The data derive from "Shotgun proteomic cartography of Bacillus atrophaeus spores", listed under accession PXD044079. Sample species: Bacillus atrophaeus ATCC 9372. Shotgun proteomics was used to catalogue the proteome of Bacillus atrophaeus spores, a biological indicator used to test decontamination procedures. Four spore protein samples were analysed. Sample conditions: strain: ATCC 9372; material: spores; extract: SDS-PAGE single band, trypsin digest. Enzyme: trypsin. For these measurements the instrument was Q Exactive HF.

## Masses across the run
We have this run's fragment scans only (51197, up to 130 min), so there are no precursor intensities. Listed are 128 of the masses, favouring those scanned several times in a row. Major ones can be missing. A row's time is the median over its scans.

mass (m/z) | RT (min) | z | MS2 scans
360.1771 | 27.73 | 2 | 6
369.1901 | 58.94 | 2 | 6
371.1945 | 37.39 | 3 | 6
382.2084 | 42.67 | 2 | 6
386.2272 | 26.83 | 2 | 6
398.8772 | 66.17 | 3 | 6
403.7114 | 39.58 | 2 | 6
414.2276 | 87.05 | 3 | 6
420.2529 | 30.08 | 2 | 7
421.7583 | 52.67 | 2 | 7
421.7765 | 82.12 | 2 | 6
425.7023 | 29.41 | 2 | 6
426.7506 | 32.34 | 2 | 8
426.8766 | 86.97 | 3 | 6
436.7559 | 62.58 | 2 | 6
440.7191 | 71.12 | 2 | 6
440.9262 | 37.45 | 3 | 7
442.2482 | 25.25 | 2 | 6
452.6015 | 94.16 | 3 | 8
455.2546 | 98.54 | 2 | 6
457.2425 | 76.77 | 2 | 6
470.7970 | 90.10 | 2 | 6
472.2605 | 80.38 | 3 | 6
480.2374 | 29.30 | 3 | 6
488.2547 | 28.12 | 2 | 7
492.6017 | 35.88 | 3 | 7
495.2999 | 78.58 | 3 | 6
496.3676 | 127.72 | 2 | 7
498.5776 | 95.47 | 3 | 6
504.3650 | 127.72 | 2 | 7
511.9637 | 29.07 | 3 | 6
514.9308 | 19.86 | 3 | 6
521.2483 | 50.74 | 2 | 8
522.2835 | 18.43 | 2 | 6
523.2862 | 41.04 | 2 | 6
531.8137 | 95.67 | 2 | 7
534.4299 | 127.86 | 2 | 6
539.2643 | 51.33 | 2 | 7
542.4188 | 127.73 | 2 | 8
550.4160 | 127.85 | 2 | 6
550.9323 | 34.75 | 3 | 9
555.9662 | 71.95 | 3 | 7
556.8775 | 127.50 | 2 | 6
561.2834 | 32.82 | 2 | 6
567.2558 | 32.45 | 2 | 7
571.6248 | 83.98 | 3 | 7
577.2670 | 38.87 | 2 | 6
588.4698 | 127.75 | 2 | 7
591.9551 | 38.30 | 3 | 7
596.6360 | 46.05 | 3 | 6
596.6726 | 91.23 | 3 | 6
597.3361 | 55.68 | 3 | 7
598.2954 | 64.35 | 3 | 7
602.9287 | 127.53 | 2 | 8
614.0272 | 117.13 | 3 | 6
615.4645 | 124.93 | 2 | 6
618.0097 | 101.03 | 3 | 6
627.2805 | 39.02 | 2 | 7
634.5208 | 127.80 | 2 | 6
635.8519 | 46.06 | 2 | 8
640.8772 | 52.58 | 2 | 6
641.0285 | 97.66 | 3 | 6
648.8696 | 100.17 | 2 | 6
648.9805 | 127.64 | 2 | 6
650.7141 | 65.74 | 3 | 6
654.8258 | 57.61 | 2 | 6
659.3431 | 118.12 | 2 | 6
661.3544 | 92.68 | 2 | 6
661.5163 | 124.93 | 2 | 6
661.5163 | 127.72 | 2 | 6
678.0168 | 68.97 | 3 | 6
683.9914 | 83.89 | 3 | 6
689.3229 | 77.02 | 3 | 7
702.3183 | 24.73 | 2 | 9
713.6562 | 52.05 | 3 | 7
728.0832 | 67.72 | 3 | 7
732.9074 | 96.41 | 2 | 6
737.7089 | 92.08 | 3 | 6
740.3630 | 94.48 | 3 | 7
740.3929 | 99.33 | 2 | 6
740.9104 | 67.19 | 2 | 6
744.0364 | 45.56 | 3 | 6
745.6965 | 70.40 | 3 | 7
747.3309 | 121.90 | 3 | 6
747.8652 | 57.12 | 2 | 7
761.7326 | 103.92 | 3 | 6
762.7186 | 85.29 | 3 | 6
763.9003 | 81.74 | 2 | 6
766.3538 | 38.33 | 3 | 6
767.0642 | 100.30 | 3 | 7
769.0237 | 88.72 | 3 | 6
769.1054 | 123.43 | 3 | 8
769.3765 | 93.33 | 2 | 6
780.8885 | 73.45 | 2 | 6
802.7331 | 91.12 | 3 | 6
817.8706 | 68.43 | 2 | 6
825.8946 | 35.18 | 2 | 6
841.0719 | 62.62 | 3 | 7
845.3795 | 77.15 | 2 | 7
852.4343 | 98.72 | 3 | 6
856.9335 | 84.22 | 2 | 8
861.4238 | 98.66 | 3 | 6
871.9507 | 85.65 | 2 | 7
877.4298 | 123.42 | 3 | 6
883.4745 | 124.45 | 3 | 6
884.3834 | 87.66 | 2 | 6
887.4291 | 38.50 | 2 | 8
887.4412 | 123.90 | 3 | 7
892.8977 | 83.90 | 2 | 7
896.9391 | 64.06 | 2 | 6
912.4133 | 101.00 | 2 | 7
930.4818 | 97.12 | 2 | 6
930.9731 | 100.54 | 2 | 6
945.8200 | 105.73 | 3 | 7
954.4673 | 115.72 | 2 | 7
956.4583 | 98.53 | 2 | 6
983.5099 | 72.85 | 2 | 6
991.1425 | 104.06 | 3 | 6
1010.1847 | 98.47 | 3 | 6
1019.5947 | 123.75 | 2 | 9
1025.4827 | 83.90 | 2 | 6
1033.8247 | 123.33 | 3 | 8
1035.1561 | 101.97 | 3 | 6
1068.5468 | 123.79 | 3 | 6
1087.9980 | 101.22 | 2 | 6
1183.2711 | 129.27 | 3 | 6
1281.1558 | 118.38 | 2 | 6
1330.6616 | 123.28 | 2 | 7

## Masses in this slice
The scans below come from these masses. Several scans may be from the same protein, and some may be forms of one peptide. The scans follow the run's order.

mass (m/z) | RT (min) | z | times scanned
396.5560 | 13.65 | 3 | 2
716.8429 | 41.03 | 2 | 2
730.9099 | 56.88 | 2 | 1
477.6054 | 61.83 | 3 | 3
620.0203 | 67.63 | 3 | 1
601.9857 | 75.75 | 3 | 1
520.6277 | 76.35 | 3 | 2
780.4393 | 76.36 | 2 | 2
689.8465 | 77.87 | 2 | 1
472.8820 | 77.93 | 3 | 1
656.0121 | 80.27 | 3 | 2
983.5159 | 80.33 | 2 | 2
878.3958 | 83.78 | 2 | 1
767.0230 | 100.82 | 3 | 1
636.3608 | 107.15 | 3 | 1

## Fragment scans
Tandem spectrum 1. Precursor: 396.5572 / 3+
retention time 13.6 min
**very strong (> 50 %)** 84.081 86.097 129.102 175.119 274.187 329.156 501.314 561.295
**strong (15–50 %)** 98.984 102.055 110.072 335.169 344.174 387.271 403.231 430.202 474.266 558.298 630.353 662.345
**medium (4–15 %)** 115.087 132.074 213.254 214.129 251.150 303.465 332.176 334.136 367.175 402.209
Ions assigned: 175.119 y1 | 274.187 y2 | 387.271 y3 | 501.314 y4 | 630.353 y5 | 214.129 b2 | 329.156 b3 | 430.202 b4 | 558.298 b5 | 344.174 b6^2 | 335.169 b6-H2O^2 | 402.209 a4 | 84.081 imm K-NH3 | 86.097 imm L/I | 102.055 imm E
Matches:
#1 GRDTKENLVR (90%)
From: Acetyl-coenzyme A carboxylase carboxyl transferase subunit alpha (accA, A0ABM5LZV7)

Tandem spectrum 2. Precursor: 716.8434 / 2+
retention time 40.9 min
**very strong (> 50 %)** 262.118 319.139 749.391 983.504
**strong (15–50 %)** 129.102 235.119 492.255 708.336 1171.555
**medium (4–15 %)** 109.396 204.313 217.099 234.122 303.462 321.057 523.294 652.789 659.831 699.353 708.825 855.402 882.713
Ions assigned: 523.294 y4 | 749.391 y6 | 983.504 y8 | 492.255 y8^2 | 1171.555 y10 | 262.118 b2 | 319.139 b3 | 129.102 y1-H2O | 234.122 a2 | 235.119 internal-PH
Matches:
#1 NFGMPHPEGYRK (99%)
From: Acetyl-coenzyme A carboxylase carboxyl transferase subunit alpha (accA, A0ABM5LZV7)

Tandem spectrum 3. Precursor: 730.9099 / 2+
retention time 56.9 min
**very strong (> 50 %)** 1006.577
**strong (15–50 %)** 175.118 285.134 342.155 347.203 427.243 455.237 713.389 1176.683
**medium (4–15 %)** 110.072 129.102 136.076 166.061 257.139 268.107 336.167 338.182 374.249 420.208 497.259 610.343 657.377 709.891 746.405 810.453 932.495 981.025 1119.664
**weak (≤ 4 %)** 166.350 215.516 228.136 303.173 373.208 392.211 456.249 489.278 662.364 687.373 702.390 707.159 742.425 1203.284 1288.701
Ions assigned: 175.118 y1 | 303.173 y2 | 497.259 y4 | 610.343 y5 | 810.453 y7 | 1006.577 y9 | 1119.664 y10 | 1176.683 y11 | 657.377 y12^2 | 285.134 b2 | 342.155 b3 | 455.237 b4 | 257.139 a2 | 427.243 a4 | 110.072 imm H
Matches:
#1 FHGLPVTVIGHQR (99%)
From: Acetyl-coenzyme A carboxylase carboxyl transferase subunit alpha (accA, A0ABM5LZV7)

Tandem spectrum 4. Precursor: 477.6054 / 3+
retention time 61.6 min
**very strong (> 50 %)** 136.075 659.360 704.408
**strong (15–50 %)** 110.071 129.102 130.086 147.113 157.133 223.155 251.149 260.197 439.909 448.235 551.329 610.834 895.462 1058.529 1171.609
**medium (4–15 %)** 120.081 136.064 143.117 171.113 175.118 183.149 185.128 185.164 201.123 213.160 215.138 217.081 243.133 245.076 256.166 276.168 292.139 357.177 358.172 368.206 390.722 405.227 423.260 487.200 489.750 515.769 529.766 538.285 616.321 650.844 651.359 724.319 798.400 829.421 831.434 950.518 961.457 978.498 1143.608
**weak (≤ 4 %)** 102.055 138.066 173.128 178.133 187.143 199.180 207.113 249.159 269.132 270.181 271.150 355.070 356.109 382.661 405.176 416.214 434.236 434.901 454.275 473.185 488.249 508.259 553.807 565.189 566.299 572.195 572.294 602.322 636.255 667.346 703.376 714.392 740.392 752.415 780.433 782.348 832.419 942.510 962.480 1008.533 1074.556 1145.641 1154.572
Ions assigned: 147.113 y1 | 260.197 y2 | 423.260 y3 | 538.285 y4 | 752.415 y6 | 950.518 y8 | 553.807 y9^2 | 610.834 y10^2 | 659.360 y11^2 | 439.909 y11^3 | 780.433 b7 | 390.722 b7^2 | 1171.609 b10 | 129.102 y1-H2O | 130.086 y1-NH3 | 602.322 y10-NH3^2 | 650.844 y11-NH3^2 | 1154.572 b10-NH3 | 183.149 a2 | 1143.608 a10 | 368.206 internal-PNR | 136.075 imm Y
Matches:
#1 LPNRPTTLDYIK (99%)
From: Acetyl-coenzyme A carboxylase carboxyl transferase subunit alpha (accA, A0ABM5LZV7)
Looks chimeric with: IEDELDYPGHIK (3+), giving 243.133 b2 | 454.275 y4 | 487.200 b4 | 551.329 y5 | 714.392 y6 | 829.421 y7

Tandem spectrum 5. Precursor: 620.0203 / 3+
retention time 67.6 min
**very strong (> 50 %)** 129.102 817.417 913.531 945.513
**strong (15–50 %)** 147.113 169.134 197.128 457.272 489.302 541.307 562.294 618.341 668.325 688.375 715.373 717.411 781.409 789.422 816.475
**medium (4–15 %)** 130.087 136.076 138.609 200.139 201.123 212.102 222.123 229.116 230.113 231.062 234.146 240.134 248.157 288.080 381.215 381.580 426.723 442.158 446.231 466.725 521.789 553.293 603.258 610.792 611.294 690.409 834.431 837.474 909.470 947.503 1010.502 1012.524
Ions assigned: 147.113 y1 | 248.157 y2 | 489.302 y4 | 618.341 y5 | 717.411 y6 | 816.475 y7 | 913.531 y8 | 457.272 y8^2 | 541.307 b5 | 688.375 b6 | 817.417 b7 | 945.513 b8 | 521.789 b9^2 | 129.102 y1-H2O | 130.087 y1-NH3 | 715.373 y12-NH3^2 | 789.422 a7 | 169.134 internal-PV-CO | 197.128 internal-PV | 201.123 internal-VE-CO | 212.102 internal-QT-H2O | 229.116 internal-VE | 230.113 internal-QT
Matches:
#1 AARLEFEKPVVELQTK (99%)
From: Acetyl-coenzyme A carboxylase carboxyl transferase subunit alpha (accA, A0ABM5LZV7)
Looks chimeric with: DDTQLDATFSK (2+), giving 231.062 b2 | 234.146 y2 | 553.293 y5 | 668.325 y6 | 781.409 y7 | 909.470 y8

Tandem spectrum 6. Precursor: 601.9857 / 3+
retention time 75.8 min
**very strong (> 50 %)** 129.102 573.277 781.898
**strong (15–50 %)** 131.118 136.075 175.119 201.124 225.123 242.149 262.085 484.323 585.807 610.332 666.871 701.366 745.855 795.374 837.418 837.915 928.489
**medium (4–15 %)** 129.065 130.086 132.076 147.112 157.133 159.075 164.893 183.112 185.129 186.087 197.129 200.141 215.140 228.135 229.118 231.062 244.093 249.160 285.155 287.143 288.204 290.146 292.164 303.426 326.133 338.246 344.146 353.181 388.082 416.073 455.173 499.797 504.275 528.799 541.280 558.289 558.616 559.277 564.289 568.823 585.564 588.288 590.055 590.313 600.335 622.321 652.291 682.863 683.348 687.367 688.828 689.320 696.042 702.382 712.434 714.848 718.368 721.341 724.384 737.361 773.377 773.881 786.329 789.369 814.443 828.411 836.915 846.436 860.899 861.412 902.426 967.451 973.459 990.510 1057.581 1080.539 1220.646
Ions assigned: 175.119 y1 | 290.146 y2 | 573.277 y4 | 287.143 y4^2 | 701.366 y5 | 814.443 y6 | 928.489 y7 | 528.799 y8^2 | 610.332 y9^2 | 666.871 y10^2 | 724.384 y11^2 | 781.898 y12^2 | 564.289 y13^3 | 242.149 b2 | 773.377 y12-NH3^2 | 836.915 y13-H2O^2 | 837.418 y13-NH3^2 | 225.123 b2-NH3 | 455.173 b4-NH3 | 973.459 b8-NH3 | 344.146 internal-DDI | 484.323 internal-KNLK | 136.075 imm Y | 773.881 y12-NH3^2 isotope | 837.915 y13-NH3^2 isotope
Matches:
#1 LQDDIYKNLKPWDR (99%)
From: Acetyl-coenzyme A carboxylase carboxyl transferase subunit alpha (accA, A0ABM5LZV7)

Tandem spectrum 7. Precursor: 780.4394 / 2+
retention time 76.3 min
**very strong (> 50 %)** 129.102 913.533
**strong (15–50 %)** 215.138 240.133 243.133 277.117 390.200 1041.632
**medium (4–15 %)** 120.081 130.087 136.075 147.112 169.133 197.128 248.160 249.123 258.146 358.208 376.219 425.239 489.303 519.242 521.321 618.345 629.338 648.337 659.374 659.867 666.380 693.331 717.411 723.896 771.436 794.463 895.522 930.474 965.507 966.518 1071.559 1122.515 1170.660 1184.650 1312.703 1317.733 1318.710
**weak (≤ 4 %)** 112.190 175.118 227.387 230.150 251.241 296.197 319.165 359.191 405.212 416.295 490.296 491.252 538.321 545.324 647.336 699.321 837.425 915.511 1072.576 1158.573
Compared with scan 5, the neutral mass is about 298.17 Da lighter. The peaks in common include scan 5's y1, y2, y4, y5, y6 and y8. Moved by the same mass: that scan's b5 to 243.133 (b2 here), b6 to 390.200 (b3 here), b7 to 519.242 (b4 here), b8 to 647.336 (b5 here).
Ions assigned: 147.112 y1 | 248.160 y2 | 376.219 y3 | 489.303 y4 | 618.345 y5 | 717.411 y6 | 913.533 y8 | 1041.632 y9 | 521.321 y9^2 | 1170.660 y10 | 1317.733 y11 | 659.374 y11^2 | 723.896 y12^2 | 243.133 b2 | 390.200 b3 | 519.242 b4 | 647.336 b5 | 1071.559 b9 | 1184.650 b10 | 1312.703 b11 | 129.102 y1-H2O | 130.087 y1-NH3 | 230.150 y2-H2O | 358.208 y3-H2O | 359.191 y3-NH3 | 895.522 y8-H2O | 648.337 b11-NH3^2 | 215.138 a2 | 491.252 a4 | 771.436 precursor-H2O^2 | 169.133 internal-PV-CO | 197.128 internal-PV | 240.133 internal-EK-H2O | 249.123 internal-EF-CO | 258.146 internal-EK | 277.117 internal-EF | 296.197 internal-PVV | 405.212 internal-FEK | 425.239 internal-PVVE | 538.321 internal-PVVEL | 666.380 internal-PVVELQ | 120.081 imm F
Matches:
#1 LEFEKPVVELQTK (99%)
From: Acetyl-coenzyme A carboxylase carboxyl transferase subunit alpha (accA, A0ABM5LZV7)

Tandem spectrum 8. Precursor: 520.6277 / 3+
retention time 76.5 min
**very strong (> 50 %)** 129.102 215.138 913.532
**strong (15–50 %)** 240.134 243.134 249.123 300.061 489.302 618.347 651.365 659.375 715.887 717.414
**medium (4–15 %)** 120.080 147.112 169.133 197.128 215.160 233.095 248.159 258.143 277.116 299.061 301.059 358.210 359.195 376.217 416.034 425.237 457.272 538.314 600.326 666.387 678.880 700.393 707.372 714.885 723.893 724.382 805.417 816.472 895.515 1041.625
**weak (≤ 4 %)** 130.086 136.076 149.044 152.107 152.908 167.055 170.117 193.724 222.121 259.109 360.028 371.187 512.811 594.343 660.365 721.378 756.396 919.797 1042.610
Same neutral mass as scan 7, in a different charge state and at about the same time. Shared peaks include scan 7's y3, y4, y5, y6, y8, y9, y11^2 and y12^2.
Ions assigned: 147.112 y1 | 248.159 y2 | 376.217 y3 | 489.302 y4 | 618.347 y5 | 717.414 y6 | 816.472 y7 | 913.532 y8 | 457.272 y8^2 | 1041.625 y9 | 659.375 y11^2 | 723.893 y12^2 | 243.134 b2 | 707.372 b12^2 | 129.102 y1-H2O | 130.086 y1-NH3 | 358.210 y3-H2O | 359.195 y3-NH3 | 600.326 y5-H2O | 700.393 y6-NH3 | 895.515 y8-H2O | 512.811 y9-NH3^2 | 714.885 y12-H2O^2 | 215.138 a2 | 169.133 internal-PV-CO | 197.128 internal-PV | 240.134 internal-EK-H2O | 249.123 internal-EF-CO | 258.143 internal-EK | 259.109 internal-EF-H2O | 277.116 internal-EF | 425.237 internal-PVVE | 120.080 imm F
Matches:
#1 LEFEKPVVELQTK (99%)
From: Acetyl-coenzyme A carboxylase carboxyl transferase subunit alpha (accA, A0ABM5LZV7)

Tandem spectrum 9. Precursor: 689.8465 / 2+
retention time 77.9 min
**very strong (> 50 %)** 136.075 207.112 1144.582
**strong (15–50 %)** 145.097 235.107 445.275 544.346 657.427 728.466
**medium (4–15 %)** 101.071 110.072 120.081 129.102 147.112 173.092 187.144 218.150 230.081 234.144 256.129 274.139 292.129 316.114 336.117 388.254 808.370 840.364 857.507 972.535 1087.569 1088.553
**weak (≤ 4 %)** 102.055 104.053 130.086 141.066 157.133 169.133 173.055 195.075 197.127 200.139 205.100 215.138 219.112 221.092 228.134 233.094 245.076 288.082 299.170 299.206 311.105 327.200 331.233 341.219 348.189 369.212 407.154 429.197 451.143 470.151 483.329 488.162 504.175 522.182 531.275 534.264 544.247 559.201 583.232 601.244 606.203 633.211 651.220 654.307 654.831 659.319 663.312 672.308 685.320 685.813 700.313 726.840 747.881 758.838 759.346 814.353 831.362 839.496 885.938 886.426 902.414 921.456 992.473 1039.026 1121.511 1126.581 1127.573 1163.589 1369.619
Ions assigned: 147.112 y1 | 218.150 y2 | 331.233 y3 | 388.254 y4 | 445.275 y5 | 544.346 y6 | 657.427 y7 | 728.466 y8 | 857.507 y9 | 972.535 y10 | 1087.569 y11 | 1144.582 y12 | 235.107 b2 | 292.129 b3 | 407.154 b4 | 522.182 b5 | 651.220 b6 | 129.102 y1-H2O | 130.086 y1-NH3 | 200.139 y2-H2O | 839.496 y9-H2O | 1126.581 y12-H2O | 504.175 b5-H2O | 633.211 b6-H2O | 207.112 a2 | 173.055 internal-GD | 221.092 internal-YG | 228.134 internal-GGI | 245.076 internal-DE | 288.082 internal-GDD | 299.170 internal-GGIA | 316.114 internal-DEA | 327.200 internal-LVGG | 336.117 internal-YGD | 341.219 internal-ALVG | 429.197 internal-DEAL | 451.143 internal-YGDD | 102.055 imm E | 136.075 imm Y
Matches:
#1 AYGDDEALVGGIAK (99%)
From: Acetyl-coenzyme A carboxylase carboxyl transferase subunit alpha (accA, A0ABM5LZV7)
Looks chimeric with: TATIYM(ox)TFENSKEWNSK (3+), giving 173.092 b2 | 234.144 y2 | 274.139 b3 | 348.189 y3 | 534.264 y4 | 663.312 y5 | 992.473 y8

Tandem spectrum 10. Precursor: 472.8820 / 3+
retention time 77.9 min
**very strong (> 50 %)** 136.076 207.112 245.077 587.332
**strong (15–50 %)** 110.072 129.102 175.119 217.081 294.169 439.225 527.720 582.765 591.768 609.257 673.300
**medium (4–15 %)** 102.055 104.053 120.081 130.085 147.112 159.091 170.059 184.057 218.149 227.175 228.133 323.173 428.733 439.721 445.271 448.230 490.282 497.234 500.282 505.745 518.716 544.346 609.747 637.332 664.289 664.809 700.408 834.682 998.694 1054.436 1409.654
Compared with scan 9, the neutral mass is about 37.95 Da heavier. Shared peaks include that scan's y1, y2, y5 and y6.
Ions assigned: 147.112 y1 | 218.149 y2 | 445.271 y5 | 544.346 y6 | 448.230 y9^2 | 505.745 y10^2 | 591.768 y12^2 | 673.300 y13^2 | 129.102 y1-H2O | 130.085 y1-NH3 | 439.225 y9-H2O^2 | 439.721 y9-NH3^2 | 497.234 y10-NH3^2 | 582.765 y12-H2O^2 | 664.289 y13-H2O^2 | 207.112 a2 | 228.133 internal-GGI | 136.076 imm Y
Matches:
#1 AYGDDEALVGGIAK + a calcium ion in place of two protons (+37.947 Da) (site open) (90%)
From: Acetyl-coenzyme A carboxylase carboxyl transferase subunit alpha (accA, A0ABM5LZV7)

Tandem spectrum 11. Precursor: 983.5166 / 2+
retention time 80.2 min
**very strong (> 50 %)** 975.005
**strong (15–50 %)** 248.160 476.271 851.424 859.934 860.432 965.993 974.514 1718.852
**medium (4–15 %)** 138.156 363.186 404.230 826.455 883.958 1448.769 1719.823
Ions assigned: 248.160 y2 | 363.186 y3 | 476.271 y4 | 826.455 y13^2 | 883.958 y14^2 | 860.432 b7 | 1718.852 b14 | 859.934 b14^2 | 851.424 b14-NH3^2 | 974.514 precursor-H2O^2 | 975.005 precursor-NH3^2
Matches:
#1 QADKFNRPIIC(cam)FIDTK (90%)
From: Acetyl-coenzyme A carboxylase carboxyl transferase subunit alpha (accA, A0ABM5LZV7)

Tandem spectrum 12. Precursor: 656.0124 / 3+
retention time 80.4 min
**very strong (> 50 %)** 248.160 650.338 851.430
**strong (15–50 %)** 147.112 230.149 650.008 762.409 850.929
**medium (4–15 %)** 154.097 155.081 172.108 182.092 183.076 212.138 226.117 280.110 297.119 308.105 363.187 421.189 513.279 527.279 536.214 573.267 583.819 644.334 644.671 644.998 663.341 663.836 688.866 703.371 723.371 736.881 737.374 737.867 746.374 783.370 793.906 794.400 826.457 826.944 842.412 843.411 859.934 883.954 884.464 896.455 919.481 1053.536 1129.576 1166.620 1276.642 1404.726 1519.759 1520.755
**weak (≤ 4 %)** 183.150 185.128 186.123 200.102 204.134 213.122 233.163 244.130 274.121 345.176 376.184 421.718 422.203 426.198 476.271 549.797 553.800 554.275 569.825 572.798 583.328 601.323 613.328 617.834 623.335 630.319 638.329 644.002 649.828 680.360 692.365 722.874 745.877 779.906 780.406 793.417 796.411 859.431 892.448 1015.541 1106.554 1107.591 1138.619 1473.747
Same neutral mass as scan 11, in a different charge state and at about the same time. The peaks in common include that scan's b14^2, y2, y3, y4, y13^2 and y14^2.
Ions assigned: 147.112 y1 | 248.160 y2 | 363.187 y3 | 476.271 y4 | 623.335 y5 | 783.370 y6 | 896.455 y7 | 553.800 y9^2 | 688.866 y11^2 | 762.409 y12^2 | 826.457 y13^2 | 883.954 y14^2 | 919.481 y15^2 | 613.328 y15^3 | 200.102 b2 | 745.877 b12^2 | 859.934 b14^2 | 230.149 y2-H2O | 345.176 y3-H2O | 680.360 y11-NH3^2 | 182.092 b2-H2O | 183.076 b2-NH3 | 297.119 b3-H2O | 426.198 b4-NH3 | 573.267 b5-NH3 | 842.412 b7-H2O | 843.411 b7-NH3 | 421.718 b7-H2O^2 | 422.203 b7-NH3^2 | 1053.536 b9-NH3 | 527.279 b9-NH3^2 | 1166.620 b10-NH3 | 583.328 b10-H2O^2 | 583.819 b10-NH3^2 | 663.341 b11-H2O^2 | 663.836 b11-NH3^2 | 1473.747 b12-NH3 | 736.881 b12-H2O^2 | 737.374 b12-NH3^2 | 793.417 b13-H2O^2 | 793.906 b13-NH3^2 | 850.929 b14-H2O^2 | 851.430 b14-NH3^2 | 172.108 a2 | 650.008 precursor-H2O^3 | 650.338 precursor-NH3^3 | 244.130 internal-DK | 274.121 internal-IC(cam) | 280.110 internal-C(cam)F-CO | 308.105 internal-C(cam)F | 376.184 internal-FID | 421.189 internal-IC(cam)F | 536.214 internal-C(cam)FID | 746.374 b12^2 isotope | 884.464 y14^2 isotope
Matches:
#1 QADKFNRPIIC(cam)FIDTK (99%)
From: Acetyl-coenzyme A carboxylase carboxyl transferase subunit alpha (accA, A0ABM5LZV7)

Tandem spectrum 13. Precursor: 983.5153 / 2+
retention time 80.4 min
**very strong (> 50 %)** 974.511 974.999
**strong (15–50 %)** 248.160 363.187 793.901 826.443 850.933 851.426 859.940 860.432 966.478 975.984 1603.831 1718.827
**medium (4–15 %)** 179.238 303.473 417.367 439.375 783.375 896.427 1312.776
The same neutral mass as scan 12, at another charge and at about the same time. Shared peaks include that scan's b14^2, y2, y3, y6 and y13^2.
Ions assigned: 248.160 y2 | 363.187 y3 | 783.375 y6 | 826.443 y13^2 | 860.432 b7 | 1603.831 b13 | 859.940 b14^2 | 793.901 b13-NH3^2 | 850.933 b14-H2O^2 | 851.426 b14-NH3^2 | 974.511 precursor-H2O^2 | 974.999 precursor-NH3^2
Matches:
#1 QADKFNRPIIC(cam)FIDTK (90%)
From: Acetyl-coenzyme A carboxylase carboxyl transferase subunit alpha (accA, A0ABM5LZV7)

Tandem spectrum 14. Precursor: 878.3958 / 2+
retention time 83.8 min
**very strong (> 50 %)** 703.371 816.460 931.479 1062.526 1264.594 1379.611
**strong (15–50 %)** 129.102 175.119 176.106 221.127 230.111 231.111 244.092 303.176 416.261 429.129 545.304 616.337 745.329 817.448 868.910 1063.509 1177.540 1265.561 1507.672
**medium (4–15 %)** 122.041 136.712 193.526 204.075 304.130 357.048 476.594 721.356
Ions assigned: 175.119 y1 | 303.176 y2 | 416.261 y3 | 545.304 y4 | 616.337 y5 | 703.371 y6 | 816.460 y7 | 931.479 y8 | 1062.526 y9 | 1177.540 y10 | 1264.594 y11 | 1379.611 y12 | 1507.672 y13 | 745.329 y13-H2O^2 | 231.111 b2-H2O | 221.127 a2 | 230.111 internal-TQ | 244.092 internal-QD
Matches:
#1 FTQDSDMDLSAEIQR (99%)
From: Acetyl-coenzyme A carboxylase carboxyl transferase subunit alpha (accA, A0ABM5LZV7)

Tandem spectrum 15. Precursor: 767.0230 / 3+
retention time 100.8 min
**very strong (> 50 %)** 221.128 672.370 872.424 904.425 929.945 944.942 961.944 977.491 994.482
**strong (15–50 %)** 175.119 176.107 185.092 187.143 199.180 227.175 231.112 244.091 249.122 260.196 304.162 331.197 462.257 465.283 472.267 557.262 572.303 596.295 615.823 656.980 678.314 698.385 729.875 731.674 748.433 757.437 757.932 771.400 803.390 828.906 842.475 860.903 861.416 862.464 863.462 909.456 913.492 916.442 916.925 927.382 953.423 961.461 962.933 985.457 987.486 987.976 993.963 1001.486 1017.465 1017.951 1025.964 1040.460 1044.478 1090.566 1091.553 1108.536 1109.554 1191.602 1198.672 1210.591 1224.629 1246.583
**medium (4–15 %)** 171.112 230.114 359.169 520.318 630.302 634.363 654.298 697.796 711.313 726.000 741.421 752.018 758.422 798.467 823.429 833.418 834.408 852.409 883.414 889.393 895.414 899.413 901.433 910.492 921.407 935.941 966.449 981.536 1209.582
Ions assigned: 175.119 y1 | 304.162 y2 | 472.267 y7^2 | 572.303 y9^2 | 615.823 y10^2 | 672.370 y11^2 | 729.875 y12^2 | 803.390 y13^2 | 860.903 y14^2 | 904.425 y15^2 | 961.944 y16^2 | 1025.964 y17^2 | 249.122 b2 | 771.400 y13-CH4SO^2 | 828.906 y14-CH4SO^2 | 852.409 y14-NH3^2 | 872.424 y15-CH4SO^2 | 895.414 y15-H2O^2 | 953.423 y16-NH3^2 | 993.963 y17-CH4SO^2 | 1017.465 y17-NH3^2 | 231.112 b2-H2O | 359.169 b3-H2O | 221.128 a2
Matches:
#1 FTQDSDM(ox)DLSAEIQRLEER (99%)
From: Acetyl-coenzyme A carboxylase carboxyl transferase subunit alpha (accA, A0ABM5LZV7)
Looks chimeric with: IITHPNFNGNTLDNDIM(ox)LIK (3+), giving 227.175 b2 | 260.196 y2 | 465.283 b4 | 520.318 y4 | 862.464 y7 | 977.491 y8

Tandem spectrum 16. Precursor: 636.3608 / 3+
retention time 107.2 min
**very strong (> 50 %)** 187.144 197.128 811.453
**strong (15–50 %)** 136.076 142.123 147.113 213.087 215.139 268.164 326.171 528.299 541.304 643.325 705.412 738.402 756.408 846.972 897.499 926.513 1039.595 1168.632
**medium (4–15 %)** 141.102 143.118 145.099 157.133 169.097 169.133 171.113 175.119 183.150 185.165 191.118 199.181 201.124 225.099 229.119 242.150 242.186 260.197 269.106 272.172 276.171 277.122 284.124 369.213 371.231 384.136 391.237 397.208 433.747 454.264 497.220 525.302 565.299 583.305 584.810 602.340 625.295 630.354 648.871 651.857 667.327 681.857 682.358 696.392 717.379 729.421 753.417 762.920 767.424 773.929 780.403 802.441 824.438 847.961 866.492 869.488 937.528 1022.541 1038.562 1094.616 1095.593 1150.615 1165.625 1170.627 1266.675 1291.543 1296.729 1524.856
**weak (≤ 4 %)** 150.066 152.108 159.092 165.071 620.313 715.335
Ions assigned: 147.113 y1 | 260.197 y2 | 391.237 y3 | 528.299 y4 | 643.325 y5 | 756.408 y6 | 869.488 y7 | 926.513 y8 | 1039.595 y9 | 1168.632 y10 | 1296.729 y11 | 648.871 y11^2 | 705.412 y12^2 | 1524.856 y13 | 762.920 y13^2 | 811.453 y14^2 | 541.304 y14^3 | 846.972 y15^2 | 897.499 y16^2 | 215.139 b2 | 824.438 b15^2 | 242.186 y2-H2O | 738.402 y6-H2O | 1150.615 y10-H2O | 802.441 y14-H2O^2 | 197.128 b2-H2O | 268.164 b3-H2O | 187.144 a2 | 630.354 precursor-H2O^3 | 141.102 internal-AP-CO | 143.118 internal-LG-CO | 169.097 internal-AP | 171.113 internal-LG | 201.124 internal-DL-CO | 213.087 internal-PD | 229.119 internal-DL | 269.106 internal-HM | 284.124 internal-APD | 326.171 internal-PDL | 371.231 internal-LKE | 384.136 internal-DHM | 397.208 internal-APDL | 454.264 internal-PDLK | 497.220 internal-IDHM | 583.305 internal-PDLKE | 696.392 internal-PDLKEL
Matches:
#1 ITAPDLKELGIIDHMIK (99%)
From: Acetyl-coenzyme A carboxylase carboxyl transferase subunit alpha (accA, A0ABM5LZV7)

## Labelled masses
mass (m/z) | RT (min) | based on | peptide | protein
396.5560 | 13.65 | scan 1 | GRDTKENLVR | accA
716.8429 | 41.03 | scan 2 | NFGMPHPEGYRK | accA
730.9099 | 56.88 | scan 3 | FHGLPVTVIGHQR | accA
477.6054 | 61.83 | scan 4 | LPNRPTTLDYIK | accA
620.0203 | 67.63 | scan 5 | AARLEFEKPVVELQTK | accA
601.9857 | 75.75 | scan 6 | LQDDIYKNLKPWDR | accA
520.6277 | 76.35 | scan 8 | LEFEKPVVELQTK | accA
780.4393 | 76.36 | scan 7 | LEFEKPVVELQTK | accA
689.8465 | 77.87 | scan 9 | AYGDDEALVGGIAK | accA
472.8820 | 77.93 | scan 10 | AYGDDEALVGGIAK with a calcium ion in place of two protons (+37.947 Da); the site is not settled | accA
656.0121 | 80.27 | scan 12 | QADKFNRPIIC(cam)FIDTK | accA
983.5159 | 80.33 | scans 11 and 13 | QADKFNRPIIC(cam)FIDTK | accA
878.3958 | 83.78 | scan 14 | FTQDSDMDLSAEIQR | accA
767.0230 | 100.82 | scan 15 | FTQDSDM(ox)DLSAEIQRLEER | accA
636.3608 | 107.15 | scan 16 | ITAPDLKELGIIDHMIK | accA

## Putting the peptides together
- Scans 1, 2, 3, 4, 5, 6, 7, 8, 9, 10, 11, 12, 13, 14, 15 and 16: 12 peptides of Acetyl-coenzyme A carboxylase carboxyl transferase subunit alpha (accA, A0ABM5LZV7). These scans cover residues 2-17, 24-42, 46-59, 65-76, 90-138, 145-160 and 249-265 of its 325 residues.